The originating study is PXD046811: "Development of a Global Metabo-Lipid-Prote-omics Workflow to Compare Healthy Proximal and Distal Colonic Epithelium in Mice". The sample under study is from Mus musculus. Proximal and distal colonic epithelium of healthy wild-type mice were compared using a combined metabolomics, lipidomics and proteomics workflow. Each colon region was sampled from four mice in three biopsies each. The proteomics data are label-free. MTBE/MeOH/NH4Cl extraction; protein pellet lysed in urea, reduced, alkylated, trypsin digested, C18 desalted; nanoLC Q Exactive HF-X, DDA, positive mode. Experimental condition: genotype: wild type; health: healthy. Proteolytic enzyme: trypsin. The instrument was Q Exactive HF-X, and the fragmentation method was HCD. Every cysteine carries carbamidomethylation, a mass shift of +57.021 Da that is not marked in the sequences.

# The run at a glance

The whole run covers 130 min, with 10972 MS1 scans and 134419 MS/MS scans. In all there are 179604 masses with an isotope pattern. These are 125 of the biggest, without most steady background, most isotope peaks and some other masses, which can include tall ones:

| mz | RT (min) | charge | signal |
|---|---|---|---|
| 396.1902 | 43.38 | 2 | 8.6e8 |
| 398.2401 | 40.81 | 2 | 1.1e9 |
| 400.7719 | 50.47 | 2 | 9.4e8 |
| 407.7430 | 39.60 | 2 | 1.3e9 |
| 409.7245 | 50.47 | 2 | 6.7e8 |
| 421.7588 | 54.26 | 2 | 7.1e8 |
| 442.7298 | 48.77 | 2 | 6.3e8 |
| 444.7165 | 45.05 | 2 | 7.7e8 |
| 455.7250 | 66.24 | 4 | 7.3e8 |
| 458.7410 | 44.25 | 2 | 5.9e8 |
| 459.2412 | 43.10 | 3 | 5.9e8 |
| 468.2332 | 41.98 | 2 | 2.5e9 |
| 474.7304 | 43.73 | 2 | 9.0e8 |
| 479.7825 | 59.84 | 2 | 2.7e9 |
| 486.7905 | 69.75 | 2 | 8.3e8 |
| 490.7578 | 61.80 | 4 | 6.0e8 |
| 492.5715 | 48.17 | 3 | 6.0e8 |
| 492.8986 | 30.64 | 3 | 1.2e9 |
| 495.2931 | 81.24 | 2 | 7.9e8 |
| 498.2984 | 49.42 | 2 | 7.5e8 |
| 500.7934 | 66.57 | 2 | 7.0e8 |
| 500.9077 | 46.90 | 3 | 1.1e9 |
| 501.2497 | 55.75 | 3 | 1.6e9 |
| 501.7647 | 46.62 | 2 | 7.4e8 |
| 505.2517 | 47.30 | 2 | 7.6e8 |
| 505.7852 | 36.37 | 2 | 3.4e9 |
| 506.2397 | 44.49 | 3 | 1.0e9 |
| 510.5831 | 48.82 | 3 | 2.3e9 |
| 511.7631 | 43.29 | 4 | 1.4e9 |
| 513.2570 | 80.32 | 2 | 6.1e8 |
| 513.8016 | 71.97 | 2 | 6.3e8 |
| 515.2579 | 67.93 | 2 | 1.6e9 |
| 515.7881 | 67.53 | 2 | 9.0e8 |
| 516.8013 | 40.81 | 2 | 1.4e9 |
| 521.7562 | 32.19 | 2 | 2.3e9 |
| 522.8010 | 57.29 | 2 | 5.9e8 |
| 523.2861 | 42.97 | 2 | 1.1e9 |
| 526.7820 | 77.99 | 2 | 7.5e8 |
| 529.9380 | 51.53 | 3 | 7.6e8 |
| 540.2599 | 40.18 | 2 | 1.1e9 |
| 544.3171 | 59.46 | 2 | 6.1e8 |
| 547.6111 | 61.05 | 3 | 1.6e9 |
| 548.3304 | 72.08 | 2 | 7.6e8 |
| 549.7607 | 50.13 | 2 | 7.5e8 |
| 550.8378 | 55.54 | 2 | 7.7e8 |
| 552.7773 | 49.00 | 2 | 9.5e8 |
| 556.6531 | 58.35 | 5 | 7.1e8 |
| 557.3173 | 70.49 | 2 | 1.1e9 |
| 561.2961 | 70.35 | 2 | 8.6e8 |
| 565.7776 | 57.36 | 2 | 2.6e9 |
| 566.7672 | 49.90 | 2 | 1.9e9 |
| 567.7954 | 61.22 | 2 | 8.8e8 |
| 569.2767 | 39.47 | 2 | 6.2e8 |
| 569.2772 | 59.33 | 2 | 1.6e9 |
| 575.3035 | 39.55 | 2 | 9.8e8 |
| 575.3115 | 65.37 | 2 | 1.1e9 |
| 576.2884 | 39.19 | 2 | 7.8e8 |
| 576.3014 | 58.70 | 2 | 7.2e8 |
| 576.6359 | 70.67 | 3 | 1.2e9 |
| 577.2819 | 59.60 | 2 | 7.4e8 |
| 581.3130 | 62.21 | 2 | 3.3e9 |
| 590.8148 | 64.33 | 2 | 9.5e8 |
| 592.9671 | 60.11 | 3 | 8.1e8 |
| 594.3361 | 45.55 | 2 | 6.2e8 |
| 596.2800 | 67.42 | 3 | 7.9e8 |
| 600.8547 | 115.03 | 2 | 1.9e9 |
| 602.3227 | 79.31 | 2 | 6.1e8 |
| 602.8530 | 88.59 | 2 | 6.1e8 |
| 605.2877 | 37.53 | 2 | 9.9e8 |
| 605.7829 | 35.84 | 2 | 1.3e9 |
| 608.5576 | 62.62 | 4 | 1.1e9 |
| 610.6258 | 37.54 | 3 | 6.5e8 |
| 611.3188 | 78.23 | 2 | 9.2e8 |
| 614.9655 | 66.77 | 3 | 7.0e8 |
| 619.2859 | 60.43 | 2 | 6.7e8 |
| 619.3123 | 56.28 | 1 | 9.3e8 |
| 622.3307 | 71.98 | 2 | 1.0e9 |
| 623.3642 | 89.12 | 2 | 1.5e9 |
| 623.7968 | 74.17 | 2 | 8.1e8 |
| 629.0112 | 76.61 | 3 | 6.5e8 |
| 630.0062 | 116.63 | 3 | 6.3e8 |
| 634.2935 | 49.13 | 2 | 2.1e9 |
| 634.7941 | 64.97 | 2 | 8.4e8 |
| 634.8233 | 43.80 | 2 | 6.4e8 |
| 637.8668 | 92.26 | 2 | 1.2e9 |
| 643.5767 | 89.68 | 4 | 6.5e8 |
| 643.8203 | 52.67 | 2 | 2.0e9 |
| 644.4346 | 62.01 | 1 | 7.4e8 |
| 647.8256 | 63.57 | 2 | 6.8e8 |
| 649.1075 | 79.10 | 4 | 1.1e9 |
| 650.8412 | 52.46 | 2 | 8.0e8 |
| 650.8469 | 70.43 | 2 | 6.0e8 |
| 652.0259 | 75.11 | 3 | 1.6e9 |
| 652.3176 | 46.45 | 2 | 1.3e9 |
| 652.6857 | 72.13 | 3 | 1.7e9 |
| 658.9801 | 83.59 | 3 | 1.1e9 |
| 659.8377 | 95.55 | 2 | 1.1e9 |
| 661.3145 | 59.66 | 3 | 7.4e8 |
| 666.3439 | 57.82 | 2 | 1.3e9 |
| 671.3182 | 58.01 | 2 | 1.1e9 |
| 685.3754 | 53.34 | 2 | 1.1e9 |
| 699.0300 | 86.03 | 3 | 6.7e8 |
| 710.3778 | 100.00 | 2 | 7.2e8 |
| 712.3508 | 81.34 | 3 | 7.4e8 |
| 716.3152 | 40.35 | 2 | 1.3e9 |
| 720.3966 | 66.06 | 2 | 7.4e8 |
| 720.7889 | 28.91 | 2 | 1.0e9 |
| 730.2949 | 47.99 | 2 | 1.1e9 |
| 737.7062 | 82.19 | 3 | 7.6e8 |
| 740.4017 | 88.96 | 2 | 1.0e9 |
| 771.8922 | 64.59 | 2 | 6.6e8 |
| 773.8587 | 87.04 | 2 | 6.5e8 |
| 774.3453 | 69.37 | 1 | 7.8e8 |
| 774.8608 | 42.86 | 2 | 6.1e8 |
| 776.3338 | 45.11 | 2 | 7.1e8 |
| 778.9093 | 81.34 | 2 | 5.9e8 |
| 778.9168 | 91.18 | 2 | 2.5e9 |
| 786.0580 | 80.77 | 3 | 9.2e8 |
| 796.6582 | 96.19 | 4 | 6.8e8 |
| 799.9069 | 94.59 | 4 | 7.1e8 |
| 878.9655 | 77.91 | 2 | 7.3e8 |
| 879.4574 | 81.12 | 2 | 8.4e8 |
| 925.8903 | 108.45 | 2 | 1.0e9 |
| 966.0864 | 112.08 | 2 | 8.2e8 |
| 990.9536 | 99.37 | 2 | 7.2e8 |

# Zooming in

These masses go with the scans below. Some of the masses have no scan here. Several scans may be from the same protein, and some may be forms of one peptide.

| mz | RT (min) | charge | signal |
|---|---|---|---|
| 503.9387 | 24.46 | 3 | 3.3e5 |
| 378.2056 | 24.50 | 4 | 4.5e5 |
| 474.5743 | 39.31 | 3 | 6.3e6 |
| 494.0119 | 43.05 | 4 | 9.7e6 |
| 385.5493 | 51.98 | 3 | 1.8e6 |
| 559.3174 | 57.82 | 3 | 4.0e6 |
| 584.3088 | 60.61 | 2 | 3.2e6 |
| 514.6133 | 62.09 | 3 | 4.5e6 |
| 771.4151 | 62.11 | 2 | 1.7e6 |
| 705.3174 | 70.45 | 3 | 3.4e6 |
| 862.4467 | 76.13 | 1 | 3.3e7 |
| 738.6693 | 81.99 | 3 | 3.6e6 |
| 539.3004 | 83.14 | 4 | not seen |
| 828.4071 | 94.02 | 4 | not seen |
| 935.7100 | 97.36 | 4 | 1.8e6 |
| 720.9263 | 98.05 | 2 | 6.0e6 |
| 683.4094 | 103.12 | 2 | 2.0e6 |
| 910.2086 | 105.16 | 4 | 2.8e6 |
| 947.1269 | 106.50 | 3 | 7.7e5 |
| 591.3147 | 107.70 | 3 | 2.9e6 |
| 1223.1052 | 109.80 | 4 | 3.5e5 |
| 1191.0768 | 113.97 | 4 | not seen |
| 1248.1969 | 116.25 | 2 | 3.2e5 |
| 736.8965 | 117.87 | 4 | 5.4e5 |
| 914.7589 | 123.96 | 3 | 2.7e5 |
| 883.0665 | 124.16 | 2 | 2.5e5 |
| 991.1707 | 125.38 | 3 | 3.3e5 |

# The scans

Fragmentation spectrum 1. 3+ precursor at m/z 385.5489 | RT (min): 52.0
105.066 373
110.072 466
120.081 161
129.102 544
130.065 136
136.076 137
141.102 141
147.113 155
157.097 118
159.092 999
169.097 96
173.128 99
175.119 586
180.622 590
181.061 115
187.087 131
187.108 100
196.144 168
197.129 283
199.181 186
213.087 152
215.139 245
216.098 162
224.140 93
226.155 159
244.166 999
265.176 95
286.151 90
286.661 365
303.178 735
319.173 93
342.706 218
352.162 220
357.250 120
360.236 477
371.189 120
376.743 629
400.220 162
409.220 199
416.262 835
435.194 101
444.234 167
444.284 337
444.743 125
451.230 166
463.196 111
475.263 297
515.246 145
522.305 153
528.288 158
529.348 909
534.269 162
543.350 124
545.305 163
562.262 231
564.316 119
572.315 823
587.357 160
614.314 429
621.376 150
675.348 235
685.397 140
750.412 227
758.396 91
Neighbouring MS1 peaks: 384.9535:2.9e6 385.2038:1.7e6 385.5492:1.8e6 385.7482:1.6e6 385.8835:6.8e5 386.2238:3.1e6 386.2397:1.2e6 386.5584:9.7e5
Peaks accounted for:
- 175.119: y1 +R
- 409.220: y3 +FS
- 522.305: y4 +L
- 621.376: y5 +V
- 750.412: y6 +E
- 528.288: y9++ +PAH
- 197.129: b2 +VP
- 534.269: b5 +AHE
- 110.072: imm. H
- 120.081: imm. F
Rank 1: VPAHEVLFSR
Probability: 99%
Runners-up: none
Probably co-isolated: SQVDHVIWPDGKR/4 at m/z 384.95, with b2 216.098, y3 360.236, y4 475.263, y5 572.315, y6 758.396

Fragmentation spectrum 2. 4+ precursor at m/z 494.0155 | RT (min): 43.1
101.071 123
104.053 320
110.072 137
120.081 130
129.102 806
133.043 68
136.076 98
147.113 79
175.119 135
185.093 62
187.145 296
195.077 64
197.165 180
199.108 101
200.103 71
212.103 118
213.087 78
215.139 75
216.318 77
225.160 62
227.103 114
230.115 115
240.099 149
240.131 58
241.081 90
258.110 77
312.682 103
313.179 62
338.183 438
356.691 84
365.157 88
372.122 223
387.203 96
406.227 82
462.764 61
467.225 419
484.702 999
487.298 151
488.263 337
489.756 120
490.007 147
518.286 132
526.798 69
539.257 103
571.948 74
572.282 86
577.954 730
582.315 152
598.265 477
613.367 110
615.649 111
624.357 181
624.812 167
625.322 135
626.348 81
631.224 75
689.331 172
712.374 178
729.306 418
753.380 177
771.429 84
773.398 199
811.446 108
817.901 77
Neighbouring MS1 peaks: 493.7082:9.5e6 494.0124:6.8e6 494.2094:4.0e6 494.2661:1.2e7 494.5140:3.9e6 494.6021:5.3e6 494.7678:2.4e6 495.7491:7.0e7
Peaks accounted for:
- 147.113: y1 +K
- 487.298: y4 +SRP
- 624.357: y5 +H
- 312.682: y5++
- 771.429: y6 +F
- 624.812: y10++
- 689.331: y11++ +E
- 753.380: y12++ +K
- 817.901: y13++ +E
- 577.954: y14+++ +P
- 615.649: y15+++ +L
- 129.102: y1-H2O
- 225.160: b2-NH3
- 489.756: precursor-NH3++++
- 110.072: imm. H
- 120.081: imm. F
- 136.076: imm. Y
- 490.007: precursor-NH3++++ isotope
Rank 1: KLPEKEAENYFHSRPK
Probability: 90%
Runners-up: none

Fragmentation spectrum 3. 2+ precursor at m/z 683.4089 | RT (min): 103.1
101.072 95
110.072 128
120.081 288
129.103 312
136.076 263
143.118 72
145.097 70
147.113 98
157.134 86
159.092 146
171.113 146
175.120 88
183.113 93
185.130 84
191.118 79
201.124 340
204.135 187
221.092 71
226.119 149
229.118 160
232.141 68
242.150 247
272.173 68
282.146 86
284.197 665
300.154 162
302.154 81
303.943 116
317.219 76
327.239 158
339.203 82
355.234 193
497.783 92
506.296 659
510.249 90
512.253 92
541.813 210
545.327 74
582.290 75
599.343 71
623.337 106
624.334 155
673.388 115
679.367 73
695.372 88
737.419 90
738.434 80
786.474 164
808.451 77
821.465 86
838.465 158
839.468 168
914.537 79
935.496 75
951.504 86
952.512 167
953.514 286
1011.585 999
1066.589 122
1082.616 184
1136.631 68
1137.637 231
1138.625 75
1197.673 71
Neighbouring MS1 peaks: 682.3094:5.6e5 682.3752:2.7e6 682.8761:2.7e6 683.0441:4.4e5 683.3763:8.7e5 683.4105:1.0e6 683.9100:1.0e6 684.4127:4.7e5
Peaks accounted for:
- 147.113: y1 +K
- 204.135: y2 +G
- 317.219: y3 +L
- 545.327: y5 +DL
- 673.388: y6 +Q
- 786.474: y7 +I
- 914.537: y8 +Q
- 1011.585: y9 +P
- 506.296: y9++
- 1082.616: y10 +A
- 541.813: y10++
- 171.113: b2 +LG
- 284.197: b3 +I
- 355.234: b4 +A
- 129.103: y1-H2O
- 497.783: y9-NH3++
- 143.118: a2
- 327.239: a4
- 242.150: internal GIA
- 339.203: internal PQI
- 582.290: internal PQIQD
- 695.372: internal PQIQDL
- 101.072: imm. Q
Rank 1: LGIAPQIQDLLGK
Probability: 99%
Runners-up: none
Probably co-isolated: EVALNTIIFMGR/2 at m/z 682.38, with y1 175.120, b2 229.118, y2 232.141, b3 300.154, y4 510.249, y5 623.337, y8 951.504

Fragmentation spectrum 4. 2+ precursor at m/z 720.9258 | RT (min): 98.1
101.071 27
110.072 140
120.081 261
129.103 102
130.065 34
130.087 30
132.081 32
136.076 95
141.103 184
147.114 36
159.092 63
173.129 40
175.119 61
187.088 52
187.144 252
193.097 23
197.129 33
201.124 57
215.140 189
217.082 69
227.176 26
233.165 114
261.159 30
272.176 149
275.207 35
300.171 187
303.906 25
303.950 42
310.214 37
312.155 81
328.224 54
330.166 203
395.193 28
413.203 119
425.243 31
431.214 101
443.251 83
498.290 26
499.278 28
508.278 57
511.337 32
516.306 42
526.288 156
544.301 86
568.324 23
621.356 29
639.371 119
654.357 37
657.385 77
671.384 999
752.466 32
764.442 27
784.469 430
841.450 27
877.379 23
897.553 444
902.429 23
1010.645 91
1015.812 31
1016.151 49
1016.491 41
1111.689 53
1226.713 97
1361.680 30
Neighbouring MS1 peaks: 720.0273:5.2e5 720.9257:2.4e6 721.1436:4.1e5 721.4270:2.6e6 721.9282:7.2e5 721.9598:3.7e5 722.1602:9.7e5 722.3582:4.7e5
Peaks accounted for:
- 175.119: y1 +R
- 671.384: y6
- 784.469: y7 +L
- 897.553: y8 +L
- 1010.645: y9 +L
- 1111.689: y10 +T
- 1226.713: y11 +D
- 215.140: b2 +TL
- 330.166: b3 +D
- 431.214: b4 +T
- 544.301: b5 +L
- 657.385: b6 +L
- 654.357: y6-NH3
- 197.129: b2-H2O
- 312.155: b3-H2O
- 413.203: b4-H2O
- 526.288: b5-H2O
- 639.371: b6-H2O
- 187.144: a2
- 516.306: a5
- 217.082: internal DT
- 227.176: internal LL
- 310.214: internal TLL-H2O
- 328.224: internal TLL
- 443.251: internal LDTL
Rank 1: TLDTLLLPTANIR
Probability: 99%
Runners-up: none

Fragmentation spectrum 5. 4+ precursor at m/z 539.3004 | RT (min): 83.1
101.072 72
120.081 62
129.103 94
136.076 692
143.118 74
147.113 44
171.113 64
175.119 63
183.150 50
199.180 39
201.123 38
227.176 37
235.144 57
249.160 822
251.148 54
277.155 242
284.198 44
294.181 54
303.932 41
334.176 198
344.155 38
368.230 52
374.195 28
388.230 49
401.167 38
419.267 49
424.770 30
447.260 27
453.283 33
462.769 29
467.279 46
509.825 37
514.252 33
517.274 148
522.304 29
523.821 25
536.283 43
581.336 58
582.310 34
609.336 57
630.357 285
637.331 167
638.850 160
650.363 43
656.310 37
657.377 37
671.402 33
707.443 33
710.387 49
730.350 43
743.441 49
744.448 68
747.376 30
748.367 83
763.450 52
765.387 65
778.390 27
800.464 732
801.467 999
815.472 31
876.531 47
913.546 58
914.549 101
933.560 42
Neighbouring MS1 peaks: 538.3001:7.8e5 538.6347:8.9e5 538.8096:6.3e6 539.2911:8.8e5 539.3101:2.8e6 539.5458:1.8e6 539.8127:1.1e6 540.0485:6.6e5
Peaks accounted for:
- 147.113: y1 +K
- 294.181: y2 +F
- 536.283: y4 +NQ
- 637.331: y5 +T
- 765.387: y6 +Q
- 251.148: b2 +LH
- 650.363: b6
- 763.450: b7 +L
- 876.531: b8 +L
- 933.560: b9 +G
- 467.279: b9++
- 523.821: b10++ +I
- 581.336: b11++ +D
- 638.850: b12++ +D
- 129.103: y1-H2O
- 277.155: y2-NH3
- 747.376: y6-H2O
- 748.367: y6-NH3
- 374.195: y6-H2O++
- 101.072: imm. Q
- 120.081: imm. F
Rank 1: LHDKGVLLGIDDLQTNQFK
Probability: 90%
Runners-up: none
Probably co-isolated: YLGLLENVR/2 at m/z 538.81, with y1 175.119, b3 334.176, y3 388.230, b4 447.260, y4 517.274, y5 630.357, y6 743.441, y7 800.464, y8 913.546

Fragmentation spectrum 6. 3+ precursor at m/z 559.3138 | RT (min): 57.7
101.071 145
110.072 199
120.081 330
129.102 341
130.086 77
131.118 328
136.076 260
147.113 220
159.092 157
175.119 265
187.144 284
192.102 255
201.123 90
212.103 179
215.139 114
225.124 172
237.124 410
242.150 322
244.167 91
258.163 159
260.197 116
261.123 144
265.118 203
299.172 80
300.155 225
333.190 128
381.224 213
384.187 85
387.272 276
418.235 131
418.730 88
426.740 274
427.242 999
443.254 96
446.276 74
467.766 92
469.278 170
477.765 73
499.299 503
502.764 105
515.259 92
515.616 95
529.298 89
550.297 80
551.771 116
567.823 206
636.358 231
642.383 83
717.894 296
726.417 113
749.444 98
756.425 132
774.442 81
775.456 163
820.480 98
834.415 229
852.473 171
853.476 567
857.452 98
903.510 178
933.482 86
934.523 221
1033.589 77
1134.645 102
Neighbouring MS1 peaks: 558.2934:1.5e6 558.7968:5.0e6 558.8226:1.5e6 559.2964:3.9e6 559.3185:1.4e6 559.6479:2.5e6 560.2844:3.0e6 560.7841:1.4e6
Peaks accounted for:
- 175.119: y1 +R
- 499.299: y5
- 636.358: y6 +H
- 749.444: y7 +L
- 820.480: y8 +A
- 934.523: y9 +N
- 467.766: y9++
- 1033.589: y10 +V
- 1134.645: y11 +T
- 567.823: y11++
- 717.894: y15++
- 242.150: b2 +LQ
- 299.172: b3 +G
- 225.124: b2-NH3
- 101.071: imm. Q
- 110.072: imm. H
Rank 1: LQGSGVTVNALHPGVAR
Probability: 99%
Runners-up: none

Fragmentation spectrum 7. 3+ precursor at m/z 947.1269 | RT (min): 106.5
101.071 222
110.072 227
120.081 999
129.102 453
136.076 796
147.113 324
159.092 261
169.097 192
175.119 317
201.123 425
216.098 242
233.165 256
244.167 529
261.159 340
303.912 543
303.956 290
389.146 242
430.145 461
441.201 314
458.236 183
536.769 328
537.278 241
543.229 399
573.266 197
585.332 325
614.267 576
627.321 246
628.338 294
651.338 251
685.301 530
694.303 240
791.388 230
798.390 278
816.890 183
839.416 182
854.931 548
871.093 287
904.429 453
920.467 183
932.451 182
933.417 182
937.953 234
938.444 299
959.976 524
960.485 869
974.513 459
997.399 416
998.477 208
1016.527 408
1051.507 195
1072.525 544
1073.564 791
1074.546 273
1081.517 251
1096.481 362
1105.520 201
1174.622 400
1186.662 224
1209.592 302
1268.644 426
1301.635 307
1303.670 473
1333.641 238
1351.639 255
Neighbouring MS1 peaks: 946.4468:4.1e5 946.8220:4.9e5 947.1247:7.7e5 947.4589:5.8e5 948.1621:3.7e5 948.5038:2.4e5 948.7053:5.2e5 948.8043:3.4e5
Peaks accounted for:
- 147.113: y1 +K
- 627.321: y5
- 974.513: y8 +SFL
- 1073.564: y9 +V
- 1186.662: y10 +I
- 871.093: y23+++
- 933.417: b17++
- 129.102: y1-H2O
- 201.123: a2
- 101.071: imm. Q
- 110.072: imm. H
- 120.081: imm. F
- 136.076: imm. Y
Rank 1: DLPAMDKDSFSDPYAIVSFLHQSQK
Probability: 60%
Runners-up: none

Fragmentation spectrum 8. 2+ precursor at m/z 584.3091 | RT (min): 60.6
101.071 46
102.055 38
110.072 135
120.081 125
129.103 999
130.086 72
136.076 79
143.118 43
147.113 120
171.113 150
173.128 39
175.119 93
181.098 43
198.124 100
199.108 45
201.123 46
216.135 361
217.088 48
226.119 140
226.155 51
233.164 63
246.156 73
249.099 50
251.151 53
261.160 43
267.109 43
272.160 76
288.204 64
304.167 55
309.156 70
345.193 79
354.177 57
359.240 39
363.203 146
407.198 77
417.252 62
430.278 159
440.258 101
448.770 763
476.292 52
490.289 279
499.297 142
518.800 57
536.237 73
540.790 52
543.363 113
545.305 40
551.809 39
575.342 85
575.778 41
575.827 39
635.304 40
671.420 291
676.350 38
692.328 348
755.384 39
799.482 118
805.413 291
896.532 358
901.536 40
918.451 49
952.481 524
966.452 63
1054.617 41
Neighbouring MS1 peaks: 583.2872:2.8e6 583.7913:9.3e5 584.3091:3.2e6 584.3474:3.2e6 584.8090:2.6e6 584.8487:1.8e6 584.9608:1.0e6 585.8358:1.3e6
Peaks accounted for:
- 147.113: y1 +K
- 407.198: y3 +ME
- 536.237: y4 +E
- 635.304: y5 +V
- 692.328: y6 +G
- 805.413: y7 +L
- 952.481: y8 +F
- 540.790: y9++ +K
- 216.135: b2 +SK
- 363.203: b3 +F
- 476.292: b4 +L
- 129.103: y1-H2O
- 130.086: y1-NH3
- 309.156: y5-H2O++
- 198.124: b2-H2O
- 199.108: b2-NH3
- 345.193: b3-H2O
- 417.252: internal FLGV
- 102.055: imm. E
- 120.081: imm. F
Rank 1: SKFLGVEMEK
Probability: 99%
Runners-up: none

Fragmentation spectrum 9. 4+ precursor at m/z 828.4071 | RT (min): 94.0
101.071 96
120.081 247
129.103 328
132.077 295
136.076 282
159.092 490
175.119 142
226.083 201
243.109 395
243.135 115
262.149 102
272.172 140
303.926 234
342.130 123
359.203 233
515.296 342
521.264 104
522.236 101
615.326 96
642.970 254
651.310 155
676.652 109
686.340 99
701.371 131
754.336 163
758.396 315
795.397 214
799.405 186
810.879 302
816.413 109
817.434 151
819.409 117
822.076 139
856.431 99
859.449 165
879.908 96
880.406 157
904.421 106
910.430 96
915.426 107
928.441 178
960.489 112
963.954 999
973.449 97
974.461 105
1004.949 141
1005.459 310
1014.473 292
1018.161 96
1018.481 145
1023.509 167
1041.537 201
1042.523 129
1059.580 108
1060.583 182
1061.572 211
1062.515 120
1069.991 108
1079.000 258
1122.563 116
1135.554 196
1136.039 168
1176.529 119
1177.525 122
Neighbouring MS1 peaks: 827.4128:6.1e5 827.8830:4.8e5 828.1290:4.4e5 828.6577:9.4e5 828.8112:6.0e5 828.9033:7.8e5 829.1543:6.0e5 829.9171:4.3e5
Peaks accounted for:
- 175.119: y1 +R
- 262.149: y2 +S
- 522.236: y4 +ME
- 973.449: y8
- 879.908: y15++
- 915.426: y16++ +A
- 963.954: y17++ +P
- 642.970: y17+++
- 1014.473: y18++ +T
- 676.652: y18+++
- 1079.000: y19++ +E
- 1135.554: y20++ +L
- 1023.509: y28+++
- 243.109: b2 +NQ
- 799.405: b8
- 928.441: b9 +E
- 1041.537: b10 +I
- 1005.459: y18-H2O++
- 1069.991: y19-H2O++
- 226.083: b2-NH3
- 910.430: b9-H2O
- 101.071: imm. Q
- 880.406: y15++ isotope
- 974.461: y8 isotope
Rank 1: NQPGSTLTEILETPATGQQELEHAKDMESR
Probability: 90%
Runners-up: none
Probably co-isolated: KQEVPHDGPMCDLLWSDPEDTTGWGVSPR/4 at m/z 828.13, with y2 272.172, y3 359.203, y5 515.296, y6 701.371, y7 758.396, y8 859.449, y9 960.489

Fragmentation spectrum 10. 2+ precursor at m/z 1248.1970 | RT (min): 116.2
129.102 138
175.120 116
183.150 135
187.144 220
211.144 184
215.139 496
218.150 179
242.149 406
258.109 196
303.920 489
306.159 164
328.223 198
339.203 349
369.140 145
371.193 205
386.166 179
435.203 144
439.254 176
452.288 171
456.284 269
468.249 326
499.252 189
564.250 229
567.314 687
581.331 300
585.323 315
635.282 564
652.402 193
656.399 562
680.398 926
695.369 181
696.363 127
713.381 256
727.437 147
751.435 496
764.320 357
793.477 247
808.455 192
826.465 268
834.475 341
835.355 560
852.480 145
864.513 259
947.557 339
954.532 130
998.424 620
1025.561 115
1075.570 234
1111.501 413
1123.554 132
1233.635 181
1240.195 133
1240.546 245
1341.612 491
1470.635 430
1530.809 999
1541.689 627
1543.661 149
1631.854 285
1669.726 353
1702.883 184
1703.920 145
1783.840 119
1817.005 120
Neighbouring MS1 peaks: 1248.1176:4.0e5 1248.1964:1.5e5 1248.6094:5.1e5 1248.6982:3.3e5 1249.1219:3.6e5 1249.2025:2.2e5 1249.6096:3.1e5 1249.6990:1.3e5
Peaks accounted for:
- 218.150: y2 +AK
- 656.399: y6
- 727.437: y7 +A
- 1075.570: y10 +SFN
- 1233.635: y12 +SA
- 1530.809: y15 +PSL
- 1631.854: y16 +T
- 1702.883: y17 +A
- 211.144: b2 +IP
- 452.288: b4 +LQ
- 581.331: b5 +E
- 680.398: b6 +V
- 793.477: b7 +L
- 864.513: b8 +A
- 129.102: y1-H2O
- 947.557: b9-H2O
- 183.150: a2
- 652.402: a6
- 339.203: internal PLQ
- 371.193: internal LQE
- 439.254: internal PLLD
- 567.314: internal PLQEV
Rank 1: IPLQEVLATPSLSASFNAPLLDAK
Probability: 99%
Runners-up: none

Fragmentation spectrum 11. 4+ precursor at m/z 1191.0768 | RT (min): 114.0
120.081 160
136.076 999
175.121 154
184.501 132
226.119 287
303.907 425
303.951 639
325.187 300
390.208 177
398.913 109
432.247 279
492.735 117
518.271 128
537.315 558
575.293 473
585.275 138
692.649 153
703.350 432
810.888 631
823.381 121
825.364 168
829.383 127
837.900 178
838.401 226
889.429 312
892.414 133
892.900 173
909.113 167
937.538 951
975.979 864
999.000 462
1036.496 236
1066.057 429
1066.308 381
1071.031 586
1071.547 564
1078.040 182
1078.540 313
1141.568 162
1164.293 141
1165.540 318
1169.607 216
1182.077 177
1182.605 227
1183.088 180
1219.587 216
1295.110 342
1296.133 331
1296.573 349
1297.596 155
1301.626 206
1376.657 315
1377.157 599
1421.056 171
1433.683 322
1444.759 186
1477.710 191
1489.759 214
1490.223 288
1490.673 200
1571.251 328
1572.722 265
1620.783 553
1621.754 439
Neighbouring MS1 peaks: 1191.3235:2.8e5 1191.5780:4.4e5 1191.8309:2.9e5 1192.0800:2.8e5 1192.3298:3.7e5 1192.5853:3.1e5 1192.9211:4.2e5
Peaks accounted for:
- 175.121: y1 +R
- 390.208: y3 +TN
- 518.271: y4 +Q
- 575.293: y5 +G
- 703.350: y6 +Q
- 889.429: y7 +W
- 1036.496: y8 +F
- 1165.540: y9 +E
- 1296.573: y10 +M
- 1620.783: y13 +PQV
- 810.888: y13++
- 892.414: y14++ +Y
- 837.900: b14++
- 999.000: b17++ +PKP
- 1295.110: b22++
- 1376.657: b23++ +Y
- 1489.759: b25++ +IL
- 1571.251: b26++ +Y
- 1078.040: y17-H2O++
- 226.119: b2-NH3
- 1301.626: b11-NH3
- 829.383: b14-NH3++
- 325.187: internal PQV
- 585.275: internal PQVME
- 120.081: imm. F
- 136.076: imm. Y
- 838.401: b14++ isotope
- 1078.540: y17-H2O++ isotope
- 1377.157: b23++ isotope
Rank 1: KNEELGQLYQDQEVPKPEYWGGYILYPQVMEFWQGQTNR
Probability: 90%
Runners-up: none

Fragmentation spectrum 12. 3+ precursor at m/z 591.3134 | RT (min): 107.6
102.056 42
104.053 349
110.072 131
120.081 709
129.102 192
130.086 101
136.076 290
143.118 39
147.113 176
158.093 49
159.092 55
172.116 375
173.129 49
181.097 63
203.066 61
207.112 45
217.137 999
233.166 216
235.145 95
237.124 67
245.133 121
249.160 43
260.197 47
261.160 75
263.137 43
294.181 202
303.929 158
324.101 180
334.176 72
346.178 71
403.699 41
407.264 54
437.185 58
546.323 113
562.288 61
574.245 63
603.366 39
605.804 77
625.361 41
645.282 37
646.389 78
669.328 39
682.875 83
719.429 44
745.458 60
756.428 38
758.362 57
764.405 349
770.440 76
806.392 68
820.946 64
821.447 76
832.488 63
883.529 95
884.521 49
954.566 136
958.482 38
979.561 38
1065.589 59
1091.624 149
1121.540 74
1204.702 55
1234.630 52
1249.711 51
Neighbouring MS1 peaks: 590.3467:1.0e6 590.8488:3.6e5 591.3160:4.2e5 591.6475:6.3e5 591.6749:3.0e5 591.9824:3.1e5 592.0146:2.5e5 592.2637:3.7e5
Peaks accounted for:
- 147.113: y1 +K
- 294.181: y2 +F
- 407.264: y3 +L
- 770.440: y6 +SLY
- 883.529: y7 +L
- 954.566: y8 +A
- 1091.624: y9 +H
- 546.323: y9++
- 1204.702: y10 +I
- 682.875: y11++ +C
- 764.405: y12++ +Y
- 820.946: y13++ +I
- 245.133: b2 +MI
- 129.102: y1-H2O
- 130.086: y1-NH3
- 217.137: a2
- 233.166: internal LF-CO
- 261.160: internal LF
- 324.101: internal YC
- 437.185: internal IYC
- 574.245: internal YCIH
- 104.053: imm. M
- 110.072: imm. H
- 120.081: imm. F
- 136.076: imm. Y
- 821.447: y13++ isotope
Rank 1: MIYCIHALSLYLFK
Probability: 99%
Runners-up: none

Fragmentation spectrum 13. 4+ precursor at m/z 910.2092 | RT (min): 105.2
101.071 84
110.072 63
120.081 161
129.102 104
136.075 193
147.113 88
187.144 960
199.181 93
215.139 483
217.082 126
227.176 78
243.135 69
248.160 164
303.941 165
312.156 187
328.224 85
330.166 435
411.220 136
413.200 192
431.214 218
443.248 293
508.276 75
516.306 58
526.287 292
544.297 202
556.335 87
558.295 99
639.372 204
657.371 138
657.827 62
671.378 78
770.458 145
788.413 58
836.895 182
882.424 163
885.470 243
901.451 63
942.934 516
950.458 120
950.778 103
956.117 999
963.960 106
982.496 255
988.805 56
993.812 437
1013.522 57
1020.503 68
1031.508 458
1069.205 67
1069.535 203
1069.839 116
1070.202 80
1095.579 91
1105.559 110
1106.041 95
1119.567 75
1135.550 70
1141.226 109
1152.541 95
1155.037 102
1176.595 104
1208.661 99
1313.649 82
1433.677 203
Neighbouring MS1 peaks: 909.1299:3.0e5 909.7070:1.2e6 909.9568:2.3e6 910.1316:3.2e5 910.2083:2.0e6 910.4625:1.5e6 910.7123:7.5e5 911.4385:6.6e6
Peaks accounted for:
- 147.113: y1 +K
- 248.160: y2 +T
- 411.220: y3 +Y
- 558.295: y4 +F
- 671.378: y5 +L
- 885.470: y7 +DV
- 1013.522: y8 +Q
- 1176.595: y9 +Y
- 1313.649: y10 +H
- 836.895: y13++ +CAQ
- 942.934: y15++ +PD
- 993.812: y25+++
- 1031.508: y26+++ +L
- 1069.205: y27+++ +L
- 1141.226: y29+++ +DT
- 215.139: b2 +TL
- 330.166: b3 +D
- 431.214: b4 +T
- 544.297: b5 +L
- 657.371: b6 +L
- 770.458: b7 +L
- 1433.677: b25++
- 956.117: b25+++
- 129.102: y1-H2O
- 312.156: b3-H2O
- 413.200: b4-H2O
- 526.287: b5-H2O
- 639.372: b6-H2O
- 187.144: a2
- 516.306: a5
- 199.181: internal LL-CO
- 217.082: internal DT
- 227.176: internal LL
- 328.224: internal TLL
- 443.248: internal LDTL
- 101.071: imm. Q
- 110.072: imm. H
- 120.081: imm. F
- 136.075: imm. Y
- 1069.535: y27+++ isotope
Rank 1: TLDTLLLPTANIRDVDPDCAQHYQDVLFYTK selected as M+2
Probability: 98%
Runners-up: none

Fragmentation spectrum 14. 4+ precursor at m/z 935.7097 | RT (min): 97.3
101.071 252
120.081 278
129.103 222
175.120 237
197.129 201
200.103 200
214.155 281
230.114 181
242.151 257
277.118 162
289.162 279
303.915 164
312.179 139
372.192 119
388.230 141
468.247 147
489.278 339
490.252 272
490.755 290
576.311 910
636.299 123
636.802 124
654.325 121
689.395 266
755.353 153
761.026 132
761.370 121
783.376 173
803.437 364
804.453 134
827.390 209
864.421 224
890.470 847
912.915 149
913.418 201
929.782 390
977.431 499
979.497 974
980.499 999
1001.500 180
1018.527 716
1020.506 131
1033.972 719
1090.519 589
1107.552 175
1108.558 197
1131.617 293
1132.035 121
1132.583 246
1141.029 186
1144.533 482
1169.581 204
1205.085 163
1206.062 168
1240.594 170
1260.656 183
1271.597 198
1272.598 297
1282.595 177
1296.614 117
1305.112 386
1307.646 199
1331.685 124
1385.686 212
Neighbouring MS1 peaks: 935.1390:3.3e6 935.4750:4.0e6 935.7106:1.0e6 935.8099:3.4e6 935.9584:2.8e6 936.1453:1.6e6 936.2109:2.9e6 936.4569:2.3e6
Peaks accounted for:
- 175.120: y1 +R
- 289.162: y2 +N
- 388.230: y3 +V
- 489.278: y4 +T
- 576.311: y5 +S
- 689.395: y6 +I
- 803.437: y7 +N
- 890.470: y8 +S
- 1018.527: y9 +Q
- 1131.617: y10 +I
- 1260.656: y11 +E
- 1331.685: y12 +A
- 912.915: b15++
- 977.431: b16++ +E
- 1033.972: b17++ +L
- 1090.519: b18++ +L
- 1141.029: b19++ +T
- 761.026: b19+++
- 1240.594: b21++ +QA
- 827.390: b21+++
- 1305.112: b22++ +E
- 1001.500: y9-NH3
- 1132.035: b19-H2O++
- 200.103: internal QA
- 214.155: internal IQ-CO
- 230.114: internal TQ
- 242.151: internal IQ
- 101.071: imm. Q
- 913.418: b15++ isotope
Rank 1: LKNSCISEEERDAYEELLTQAEIQSNISTVNR
Probability: 99%
Runners-up: none

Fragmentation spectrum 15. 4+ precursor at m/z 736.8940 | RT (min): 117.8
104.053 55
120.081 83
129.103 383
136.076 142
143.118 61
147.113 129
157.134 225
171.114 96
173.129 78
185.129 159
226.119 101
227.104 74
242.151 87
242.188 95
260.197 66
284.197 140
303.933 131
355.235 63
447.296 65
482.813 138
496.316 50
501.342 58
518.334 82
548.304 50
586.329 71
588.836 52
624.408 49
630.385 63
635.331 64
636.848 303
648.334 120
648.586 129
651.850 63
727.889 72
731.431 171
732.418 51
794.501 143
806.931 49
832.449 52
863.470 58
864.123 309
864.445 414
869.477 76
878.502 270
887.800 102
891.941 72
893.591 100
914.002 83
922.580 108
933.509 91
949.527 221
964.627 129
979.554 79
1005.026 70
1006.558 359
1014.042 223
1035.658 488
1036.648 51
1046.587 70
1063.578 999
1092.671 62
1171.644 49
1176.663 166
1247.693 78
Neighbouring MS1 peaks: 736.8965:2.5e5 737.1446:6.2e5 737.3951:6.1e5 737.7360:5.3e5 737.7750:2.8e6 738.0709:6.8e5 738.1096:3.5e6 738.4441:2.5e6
Relative to scan 3, this peptide measures about 1578.74 Da heavier. Recurring here: that scan's b2, b3, b4 and y1.
Peaks accounted for:
- 147.113: y1 +K
- 548.304: y4 +NMR
- 635.331: y5 +S
- 891.941: y15++
- 1005.026: y17++ +LL
- 887.800: y23+++
- 171.114: b2 +LG
- 284.197: b3 +I
- 355.235: b4 +A
- 129.103: y1-H2O
- 143.118: a2
- 104.053: imm. M
- 120.081: imm. F
Rank 1: LGIAPQIQDLLGKVDFTEEEISNMRK
Probability: 90%
Runners-up: none
Probably co-isolated: IKPTALIGVAAIGGAFTEQILK/3 at m/z 737.78, with b2 242.188, y2 260.197, y4 501.342, b6 624.408, y5 630.385, y6 731.431, y7 878.502, b9 893.591, b10 964.627, y9 1006.558, b11 1035.658, y10 1063.578, y11 1176.663

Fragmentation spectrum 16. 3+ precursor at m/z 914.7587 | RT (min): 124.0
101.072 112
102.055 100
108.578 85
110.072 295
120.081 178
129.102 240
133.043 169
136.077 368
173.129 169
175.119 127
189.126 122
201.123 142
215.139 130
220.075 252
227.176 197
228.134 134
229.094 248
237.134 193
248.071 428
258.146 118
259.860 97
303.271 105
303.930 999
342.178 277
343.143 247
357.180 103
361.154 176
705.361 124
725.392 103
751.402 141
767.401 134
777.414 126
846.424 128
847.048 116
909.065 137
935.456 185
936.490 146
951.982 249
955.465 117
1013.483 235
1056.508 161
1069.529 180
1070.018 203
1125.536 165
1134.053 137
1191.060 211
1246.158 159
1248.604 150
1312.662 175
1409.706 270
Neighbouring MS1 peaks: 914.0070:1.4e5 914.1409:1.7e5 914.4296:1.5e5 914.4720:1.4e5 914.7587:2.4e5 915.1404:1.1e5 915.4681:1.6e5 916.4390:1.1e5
Peaks accounted for:
- 751.402: y6
- 1312.662: y10
- 1409.706: y11 +P
- 705.361: y11++
- 955.465: y15++
- 1069.529: y17++ +LD
- 1191.060: y19++ +DQ
- 248.071: b2 +CS
- 361.154: b3 +L
- 129.102: y1-H2O
- 258.146: y2-NH3
- 343.143: b3-H2O
- 133.043: a1
- 220.075: a2
- 357.180: internal LDQ
- 101.072: imm. Q
- 102.055: imm. E
- 110.072: imm. H
- 120.081: imm. F
Rank 1: CSLDQLDDTFHPEWFVSLFEQK selected as M+1
Probability: 90%
Runners-up: none

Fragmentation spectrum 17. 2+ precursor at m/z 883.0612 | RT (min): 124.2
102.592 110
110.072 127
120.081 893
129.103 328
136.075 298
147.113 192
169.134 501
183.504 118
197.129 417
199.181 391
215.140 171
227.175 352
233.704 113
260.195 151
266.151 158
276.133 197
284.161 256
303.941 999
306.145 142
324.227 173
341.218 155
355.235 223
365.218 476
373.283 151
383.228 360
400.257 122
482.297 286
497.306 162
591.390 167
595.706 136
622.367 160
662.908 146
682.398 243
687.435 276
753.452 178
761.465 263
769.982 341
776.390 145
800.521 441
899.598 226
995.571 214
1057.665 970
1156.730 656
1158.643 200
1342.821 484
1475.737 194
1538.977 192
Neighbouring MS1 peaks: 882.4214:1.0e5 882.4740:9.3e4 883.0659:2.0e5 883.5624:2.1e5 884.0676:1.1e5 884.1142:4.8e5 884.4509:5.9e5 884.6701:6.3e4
Peaks accounted for:
- 147.113: y1 +K
- 260.195: y2 +L
- 373.283: y3 +L
- 687.435: y7
- 800.521: y8 +I
- 899.598: y9 +V
- 1057.665: y11 +GT
- 1156.730: y12 +V
- 1342.821: y14 +SV
- 1538.977: y16 +PV
- 769.982: y16++
- 227.175: b2 +LL
- 324.227: b3 +P
- 129.103: y1-H2O
- 662.908: y14-H2O++
- 761.465: y16-NH3++
- 591.390: b6-H2O
- 199.181: a2
- 169.134: internal PV-CO
- 197.129: internal PV
- 266.151: internal PVS-H2O
- 284.161: internal PVS
- 383.228: internal PVSV
- 482.297: internal PVSVV
Rank 1: LLPVSVVGTVIGGTVLLK
Probability: 99%
Runners-up: none

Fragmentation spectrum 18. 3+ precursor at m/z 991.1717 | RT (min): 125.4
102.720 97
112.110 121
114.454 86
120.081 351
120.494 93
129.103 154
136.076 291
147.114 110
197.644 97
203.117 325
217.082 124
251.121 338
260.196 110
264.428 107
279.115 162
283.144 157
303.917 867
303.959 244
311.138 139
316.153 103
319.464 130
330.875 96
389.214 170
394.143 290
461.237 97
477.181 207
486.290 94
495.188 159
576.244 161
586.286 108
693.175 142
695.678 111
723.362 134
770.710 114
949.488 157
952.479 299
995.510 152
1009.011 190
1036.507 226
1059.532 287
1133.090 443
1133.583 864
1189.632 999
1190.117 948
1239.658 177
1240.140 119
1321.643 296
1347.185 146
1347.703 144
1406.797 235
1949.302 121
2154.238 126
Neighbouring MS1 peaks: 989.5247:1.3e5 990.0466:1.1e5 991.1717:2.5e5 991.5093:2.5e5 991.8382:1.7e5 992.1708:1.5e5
Peaks accounted for:
- 147.114: y1 +K
- 260.196: y2 +L
- 952.479: y15++
- 1009.011: y16++ +L
- 1059.532: y17++ +T
- 1133.090: y18++ +F
- 1189.632: y19++ +I
- 1347.185: y22++ +DTV
- 279.115: b2 +FM
- 394.143: b3 +D
- 495.188: b4 +T
- 129.103: y1-H2O
- 477.181: b4-H2O
- 576.244: b5-H2O
- 251.121: a2
- 120.081: imm. F
- 136.076: imm. Y
- 1133.583: y18++ isotope
Rank 1: FMDTVIFTLYNYASNQREEYLLLK
Probability: 90%
Runners-up: none

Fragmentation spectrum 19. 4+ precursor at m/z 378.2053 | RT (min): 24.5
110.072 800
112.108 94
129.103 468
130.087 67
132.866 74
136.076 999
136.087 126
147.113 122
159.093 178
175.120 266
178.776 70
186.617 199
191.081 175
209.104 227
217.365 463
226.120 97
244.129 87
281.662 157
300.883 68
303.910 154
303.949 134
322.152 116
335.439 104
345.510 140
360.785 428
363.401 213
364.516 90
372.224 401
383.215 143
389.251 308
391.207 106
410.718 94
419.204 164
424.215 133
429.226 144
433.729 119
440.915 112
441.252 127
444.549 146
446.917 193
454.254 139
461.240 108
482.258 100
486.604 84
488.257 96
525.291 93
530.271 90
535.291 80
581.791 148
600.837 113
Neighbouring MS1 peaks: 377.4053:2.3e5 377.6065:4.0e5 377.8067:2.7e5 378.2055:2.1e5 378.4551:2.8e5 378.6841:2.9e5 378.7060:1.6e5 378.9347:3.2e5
Peaks accounted for:
- 147.113: y1 +K
- 372.224: y4 +PGA
- 186.617: y4++
- 535.291: y5 +Y
- 433.729: y8++ +PPH
- 482.258: y9++ +P
- 461.240: y13+++
- 488.257: b9++
- 129.103: y1-H2O
- 130.087: y1-NH3
- 530.271: b5-NH3
- 226.120: internal PGA
- 322.152: internal PSH
- 419.204: internal PPSH
- 429.226: internal HPPP
- 110.072: imm. H
- 136.076: imm. Y
Rank 1: KPPSHPPPHYPGAK
Probability: 90%
Runners-up: none

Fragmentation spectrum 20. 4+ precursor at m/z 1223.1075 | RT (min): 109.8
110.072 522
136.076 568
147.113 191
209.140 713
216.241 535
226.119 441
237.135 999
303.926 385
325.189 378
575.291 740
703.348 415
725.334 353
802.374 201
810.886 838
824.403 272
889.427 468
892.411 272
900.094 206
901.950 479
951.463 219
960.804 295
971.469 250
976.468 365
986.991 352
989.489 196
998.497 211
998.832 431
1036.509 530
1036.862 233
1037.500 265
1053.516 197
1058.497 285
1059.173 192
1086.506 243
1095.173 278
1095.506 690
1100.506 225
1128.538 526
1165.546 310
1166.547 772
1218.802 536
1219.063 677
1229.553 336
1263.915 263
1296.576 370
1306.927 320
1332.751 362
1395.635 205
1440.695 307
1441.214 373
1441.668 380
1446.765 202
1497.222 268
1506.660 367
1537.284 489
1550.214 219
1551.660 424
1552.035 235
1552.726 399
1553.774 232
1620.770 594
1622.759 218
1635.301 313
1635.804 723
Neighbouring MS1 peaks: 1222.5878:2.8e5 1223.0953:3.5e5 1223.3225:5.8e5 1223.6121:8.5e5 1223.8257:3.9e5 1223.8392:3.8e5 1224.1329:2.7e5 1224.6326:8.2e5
Relative to scan 11, this peptide measures about 128.12 Da heavier. Shared peaks include that scan's y6, y7, y8, y9, y10, y13, y13++ and y14++. Shifted by that mass, divided by the ion's charge: scan 11's b14++ to 901.950 (b15++ here), b23++ to 1440.695 (b24++ here), b26++ to 1635.301 (b27++ here).
Peaks accounted for:
- 575.291: y5
- 703.348: y6 +Q
- 889.427: y7 +W
- 1036.509: y8 +F
- 1165.546: y9 +E
- 1296.576: y10 +M
- 1395.635: y11 +V
- 1620.770: y13 +PQ
- 810.886: y13++
- 892.411: y14++ +Y
- 901.950: b15++
- 1440.695: b24++
- 960.804: b24+++
- 1497.222: b25++ +I
- 998.497: b25+++
- 1553.774: b26++ +L
- 1635.301: b27++ +Y
- 1506.660: y12-NH3
- 802.374: y13-NH3++
- 325.189: internal PQV
- 136.076: imm. Y
- 998.832: b25+++ isotope
- 1635.804: b27++ isotope
Rank 1: KKNEELGQLYQDQEVPKPEYWGGYILYPQVMEFWQGQTNR
Probability: 90%
Runners-up: none

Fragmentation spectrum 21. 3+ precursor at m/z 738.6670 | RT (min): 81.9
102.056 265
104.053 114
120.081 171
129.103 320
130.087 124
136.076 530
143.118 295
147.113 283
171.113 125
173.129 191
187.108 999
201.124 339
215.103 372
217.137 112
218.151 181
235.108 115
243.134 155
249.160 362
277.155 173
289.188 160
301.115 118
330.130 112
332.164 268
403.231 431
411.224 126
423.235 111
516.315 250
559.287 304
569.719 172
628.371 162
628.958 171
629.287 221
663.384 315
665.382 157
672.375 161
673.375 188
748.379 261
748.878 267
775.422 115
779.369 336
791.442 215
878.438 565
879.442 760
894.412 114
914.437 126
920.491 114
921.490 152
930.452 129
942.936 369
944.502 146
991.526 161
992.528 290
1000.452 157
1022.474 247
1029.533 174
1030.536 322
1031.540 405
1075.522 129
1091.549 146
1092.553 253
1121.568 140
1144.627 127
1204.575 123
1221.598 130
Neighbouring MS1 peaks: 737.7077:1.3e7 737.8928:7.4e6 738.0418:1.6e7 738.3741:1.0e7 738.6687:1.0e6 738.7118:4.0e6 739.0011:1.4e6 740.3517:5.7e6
Peaks accounted for:
- 147.113: y1 +K
- 411.224: y3 +YT
- 894.412: y14++
- 942.936: y15++ +P
- 628.958: y15+++
- 1000.452: y16++ +D
- 215.103: b2 +DV
- 330.130: b3 +D
- 129.103: y1-H2O
- 130.087: y1-NH3
- 187.108: a2
- 120.081: imm. F
- 136.076: imm. Y
- 629.287: y15+++ isotope
Rank 1: DVDPDCAQHYQDVLFYTK
Probability: 90%
Runners-up: none
Probably co-isolated: LGEHNIDVLEGNEQFINAAK/3 at m/z 737.71, with b2 171.113, y2 218.151, y3 289.188, y4 403.231, y5 516.315, y6 663.384, b7 779.369, y7 791.442, b8 878.438, y8 920.491, b9 991.526, y10 1091.549

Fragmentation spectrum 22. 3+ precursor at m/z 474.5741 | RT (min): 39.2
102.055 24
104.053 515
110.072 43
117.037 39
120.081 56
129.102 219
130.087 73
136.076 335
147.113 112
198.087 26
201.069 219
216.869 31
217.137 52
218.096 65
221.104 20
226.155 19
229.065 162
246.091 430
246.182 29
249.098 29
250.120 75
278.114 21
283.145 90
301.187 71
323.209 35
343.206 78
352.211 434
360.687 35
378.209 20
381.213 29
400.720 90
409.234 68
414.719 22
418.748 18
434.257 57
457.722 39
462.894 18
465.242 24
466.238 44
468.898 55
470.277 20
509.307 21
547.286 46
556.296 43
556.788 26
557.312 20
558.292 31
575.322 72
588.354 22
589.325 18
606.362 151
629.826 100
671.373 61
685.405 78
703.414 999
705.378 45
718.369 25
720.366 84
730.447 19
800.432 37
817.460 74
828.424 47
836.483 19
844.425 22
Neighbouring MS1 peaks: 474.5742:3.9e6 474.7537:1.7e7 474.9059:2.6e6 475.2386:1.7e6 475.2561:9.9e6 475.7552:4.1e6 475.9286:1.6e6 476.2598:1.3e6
Peaks accounted for:
- 147.113: y1 +K
- 246.182: y2 +V
- 730.447: y6
- 434.257: y7++ +H
- 556.296: y9++ +ED
- 629.826: y10++ +F
- 129.102: y1-H2O
- 130.087: y1-NH3
- 547.286: y9-H2O++
- 283.145: a2
- 468.898: precursor-NH3+++
- 102.055: imm. E
- 110.072: imm. H
- 120.081: imm. F
- 136.076: imm. Y
Rank 1: YFEDHKNEIVK
Probability: 99%
Runners-up: none
Probably co-isolated: MNPPKFSK/2 at m/z 474.75, with b2 246.091, y3 381.213, y4 509.307, y5 606.362, y6 703.414, y7 817.460

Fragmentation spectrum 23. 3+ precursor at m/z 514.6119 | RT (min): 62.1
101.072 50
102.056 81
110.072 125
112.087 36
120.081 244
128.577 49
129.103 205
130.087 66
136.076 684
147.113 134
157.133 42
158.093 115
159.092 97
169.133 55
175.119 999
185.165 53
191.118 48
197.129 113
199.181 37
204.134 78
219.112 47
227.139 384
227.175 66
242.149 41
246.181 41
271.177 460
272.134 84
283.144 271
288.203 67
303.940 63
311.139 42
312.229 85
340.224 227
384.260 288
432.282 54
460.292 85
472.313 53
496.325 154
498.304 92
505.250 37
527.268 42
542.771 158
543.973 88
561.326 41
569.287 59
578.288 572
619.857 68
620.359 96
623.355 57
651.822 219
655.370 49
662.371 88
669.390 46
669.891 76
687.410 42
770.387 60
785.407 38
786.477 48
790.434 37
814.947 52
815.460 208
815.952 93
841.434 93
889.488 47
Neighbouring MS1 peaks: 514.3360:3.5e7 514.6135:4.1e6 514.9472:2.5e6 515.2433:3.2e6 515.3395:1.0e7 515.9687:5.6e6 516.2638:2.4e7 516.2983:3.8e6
Peaks accounted for:
- 147.113: y1 +K
- 246.181: y2 +V
- 432.282: y4 +SV
- 561.326: y5 +E
- 662.371: y6 +T
- 790.434: y7 +Q
- 460.292: b4
- 623.355: b5 +Y
- 129.103: y1-H2O
- 130.087: y1-NH3
- 101.072: imm. Q
- 102.056: imm. E
- 120.081: imm. F
- 136.076: imm. Y
Rank 1: KAFLYEQTESVVK
Probability: 99%
Runners-up: none

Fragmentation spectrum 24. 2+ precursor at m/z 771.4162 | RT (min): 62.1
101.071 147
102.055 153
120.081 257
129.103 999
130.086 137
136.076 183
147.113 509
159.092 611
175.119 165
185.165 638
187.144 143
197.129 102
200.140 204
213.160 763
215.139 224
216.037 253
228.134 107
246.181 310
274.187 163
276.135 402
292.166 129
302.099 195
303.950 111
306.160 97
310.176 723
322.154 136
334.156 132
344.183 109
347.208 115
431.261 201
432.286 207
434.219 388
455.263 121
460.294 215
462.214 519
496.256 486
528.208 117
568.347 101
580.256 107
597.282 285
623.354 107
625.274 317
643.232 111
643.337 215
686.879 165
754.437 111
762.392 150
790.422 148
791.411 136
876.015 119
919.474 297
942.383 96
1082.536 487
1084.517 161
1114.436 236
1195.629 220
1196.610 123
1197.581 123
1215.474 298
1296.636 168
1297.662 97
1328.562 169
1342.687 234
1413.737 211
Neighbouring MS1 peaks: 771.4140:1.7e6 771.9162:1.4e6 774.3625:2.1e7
Same neutral mass as scan 23, in a different charge state and at about the same time. Shared peaks include that scan's b4, b5, y1, y2, y4 and y7.
Peaks accounted for:
- 147.113: y1 +K
- 246.181: y2 +V
- 432.286: y4 +SV
- 790.422: y7 +QTE
- 919.474: y8 +E
- 1082.536: y9 +Y
- 1195.629: y10 +L
- 1342.687: y11 +F
- 1413.737: y12 +A
- 200.140: b2 +KA
- 347.208: b3 +F
- 460.294: b4 +L
- 623.354: b5 +Y
- 1197.581: b10
- 1296.636: b11 +V
- 129.103: y1-H2O
- 130.086: y1-NH3
- 101.071: imm. Q
- 102.055: imm. E
- 120.081: imm. F
- 136.076: imm. Y
Rank 1: KAFLYEQTESVVK
Probability: 99%
Runners-up: none
Probably co-isolated: IVITGDADIDHDQE/2 at m/z 770.86, with b2 213.160, y4 528.208, y5 643.232, y8 942.383, y10 1114.436, y11 1215.474, y12 1328.562

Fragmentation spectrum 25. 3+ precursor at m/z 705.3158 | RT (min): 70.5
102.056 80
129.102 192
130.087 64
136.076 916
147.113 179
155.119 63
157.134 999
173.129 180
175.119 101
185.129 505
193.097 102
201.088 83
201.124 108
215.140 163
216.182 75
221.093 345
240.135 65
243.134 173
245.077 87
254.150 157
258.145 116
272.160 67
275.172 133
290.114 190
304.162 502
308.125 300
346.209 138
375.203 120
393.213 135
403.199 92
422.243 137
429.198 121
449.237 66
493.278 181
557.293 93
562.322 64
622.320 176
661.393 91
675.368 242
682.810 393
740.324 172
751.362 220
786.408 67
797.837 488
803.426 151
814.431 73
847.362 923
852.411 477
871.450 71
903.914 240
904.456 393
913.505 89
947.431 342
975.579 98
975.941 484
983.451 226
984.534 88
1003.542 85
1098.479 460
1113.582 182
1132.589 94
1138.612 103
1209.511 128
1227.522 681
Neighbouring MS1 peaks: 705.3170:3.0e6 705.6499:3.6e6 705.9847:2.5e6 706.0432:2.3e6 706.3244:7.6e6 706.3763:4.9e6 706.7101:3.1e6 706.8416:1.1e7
Peaks accounted for:
- 175.119: y1 +R
- 304.162: y2 +E
- 682.810: y11++
- 740.324: y12++ +D
- 797.837: y13++ +D
- 903.914: y15++ +IV
- 947.431: y16++ +S
- 975.941: y17++ +G
- 221.093: b2 +YG
- 308.125: b3 +S
- 290.114: b3-H2O
- 403.199: b4-H2O
- 193.097: a2
- 240.135: internal GSI-H2O
- 254.150: internal LSA-H2O
- 258.145: internal GSI
- 272.160: internal LSA
- 102.056: imm. E
- 136.076: imm. Y
Rank 1: YGSIVDDERLSAEEMDER
Probability: 99%
Runners-up: none
Probably co-isolated: LESEKLNVAEVTQSEIAQK/3 at m/z 706.05, with y1 147.113, b2 243.134, y2 275.172, y3 346.209, y6 675.368, y7 803.426, b7 814.431, b8 913.505, b9 984.534, y9 1003.542, b10 1113.582, y10 1132.589

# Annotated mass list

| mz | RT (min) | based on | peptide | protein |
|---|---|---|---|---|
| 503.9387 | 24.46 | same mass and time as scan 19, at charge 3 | KPPSHPPPHYPGAK | Dysf |
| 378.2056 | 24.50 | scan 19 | KPPSHPPPHYPGAK | Dysf |
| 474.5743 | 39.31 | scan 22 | YFEDHKNEIVK | Iqgap2 |
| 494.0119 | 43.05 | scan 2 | KLPEKEAENYFHSRPK | Pnpo |
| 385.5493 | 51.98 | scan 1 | VPAHEVLFSR | Dysf |
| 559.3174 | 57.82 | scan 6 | LQGSGVTVNALHPGVAR | Rdh13 |
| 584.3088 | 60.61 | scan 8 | SKFLGVEMEK | Iqgap2 |
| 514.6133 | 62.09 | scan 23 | KAFLYEQTESVVK | Iqgap2 |
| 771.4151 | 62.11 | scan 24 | KAFLYEQTESVVK | Iqgap2 |
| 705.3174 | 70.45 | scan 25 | YGSIVDDERLSAEEMDER | Iqgap2 |
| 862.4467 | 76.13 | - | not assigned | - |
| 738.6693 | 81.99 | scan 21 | DVDPDCAQHYQDVLFYTK | Iqgap2 |
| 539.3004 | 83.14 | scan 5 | LHDKGVLLGIDDLQTNQFK | Iqgap2 |
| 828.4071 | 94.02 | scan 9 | NQPGSTLTEILETPATGQQELEHAKDMESR | Iqgap2 |
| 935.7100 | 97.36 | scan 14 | LKNSCISEEERDAYEELLTQAEIQSNISTVNR | Iqgap2 |
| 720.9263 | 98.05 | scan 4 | TLDTLLLPTANIR | Iqgap2 |
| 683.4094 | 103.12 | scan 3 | LGIAPQIQDLLGK | Iqgap2 |
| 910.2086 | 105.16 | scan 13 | TLDTLLLPTANIRDVDPDCAQHYQDVLFYTK selected as M+2 | Iqgap2 |
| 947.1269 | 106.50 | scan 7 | DLPAMDKDSFSDPYAIVSFLHQSQK (uncertain) | Dysf, if the peptide is right |
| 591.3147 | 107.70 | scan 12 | MIYCIHALSLYLFK | Iqgap2 |
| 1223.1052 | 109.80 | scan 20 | KKNEELGQLYQDQEVPKPEYWGGYILYPQVMEFWQGQTNR | Pnpo |
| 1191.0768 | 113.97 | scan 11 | KNEELGQLYQDQEVPKPEYWGGYILYPQVMEFWQGQTNR | Pnpo |
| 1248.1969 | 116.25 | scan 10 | IPLQEVLATPSLSASFNAPLLDAK | Dysf |
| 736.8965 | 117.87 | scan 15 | LGIAPQIQDLLGKVDFTEEEISNMRK | Iqgap2 |
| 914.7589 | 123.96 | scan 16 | CSLDQLDDTFHPEWFVSLFEQK selected as M+1 | Dysf |
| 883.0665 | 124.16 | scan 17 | LLPVSVVGTVIGGTVLLK | Rdh13 |
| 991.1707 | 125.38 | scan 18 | FMDTVIFTLYNYASNQREEYLLLK | Iqgap2 |

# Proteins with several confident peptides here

- Scans 1, 10, 16 and 19: 4 peptides of Dysferlin (Dysf, Q9ESD7). These scans cover residues 86-109, 190-203, 819-828 and 1952-1973 of its 2090 residues. Scan 7 may belong here too.
- Scans 2, 11 and 20: 3 peptides of Pyridoxine-5'-phosphate oxidase (Pnpo, Q91XF0). These scans cover residues 148-163 and 186-225 of its 261 residues.
- Scans 3, 4, 5, 8, 9, 12, 13, 14, 15, 18, 21, 22, 23, 24 and 25: 14 peptides of Ras GTPase-activating-like protein IQGAP2 (Iqgap2, Q3UQ44). These scans cover residues 14-31, 145-184, 272-303, 472-502, 684-696, 746-756, 914-937, 1313-1342, 1486-1504 and 1523-1532 of its 1575 residues.
- Scans 6 and 17: 2 peptides of Retinol dehydrogenase 13 (Rdh13, Q8CEE7). These scans cover residues 5-22 and 218-234 of its 334 residues.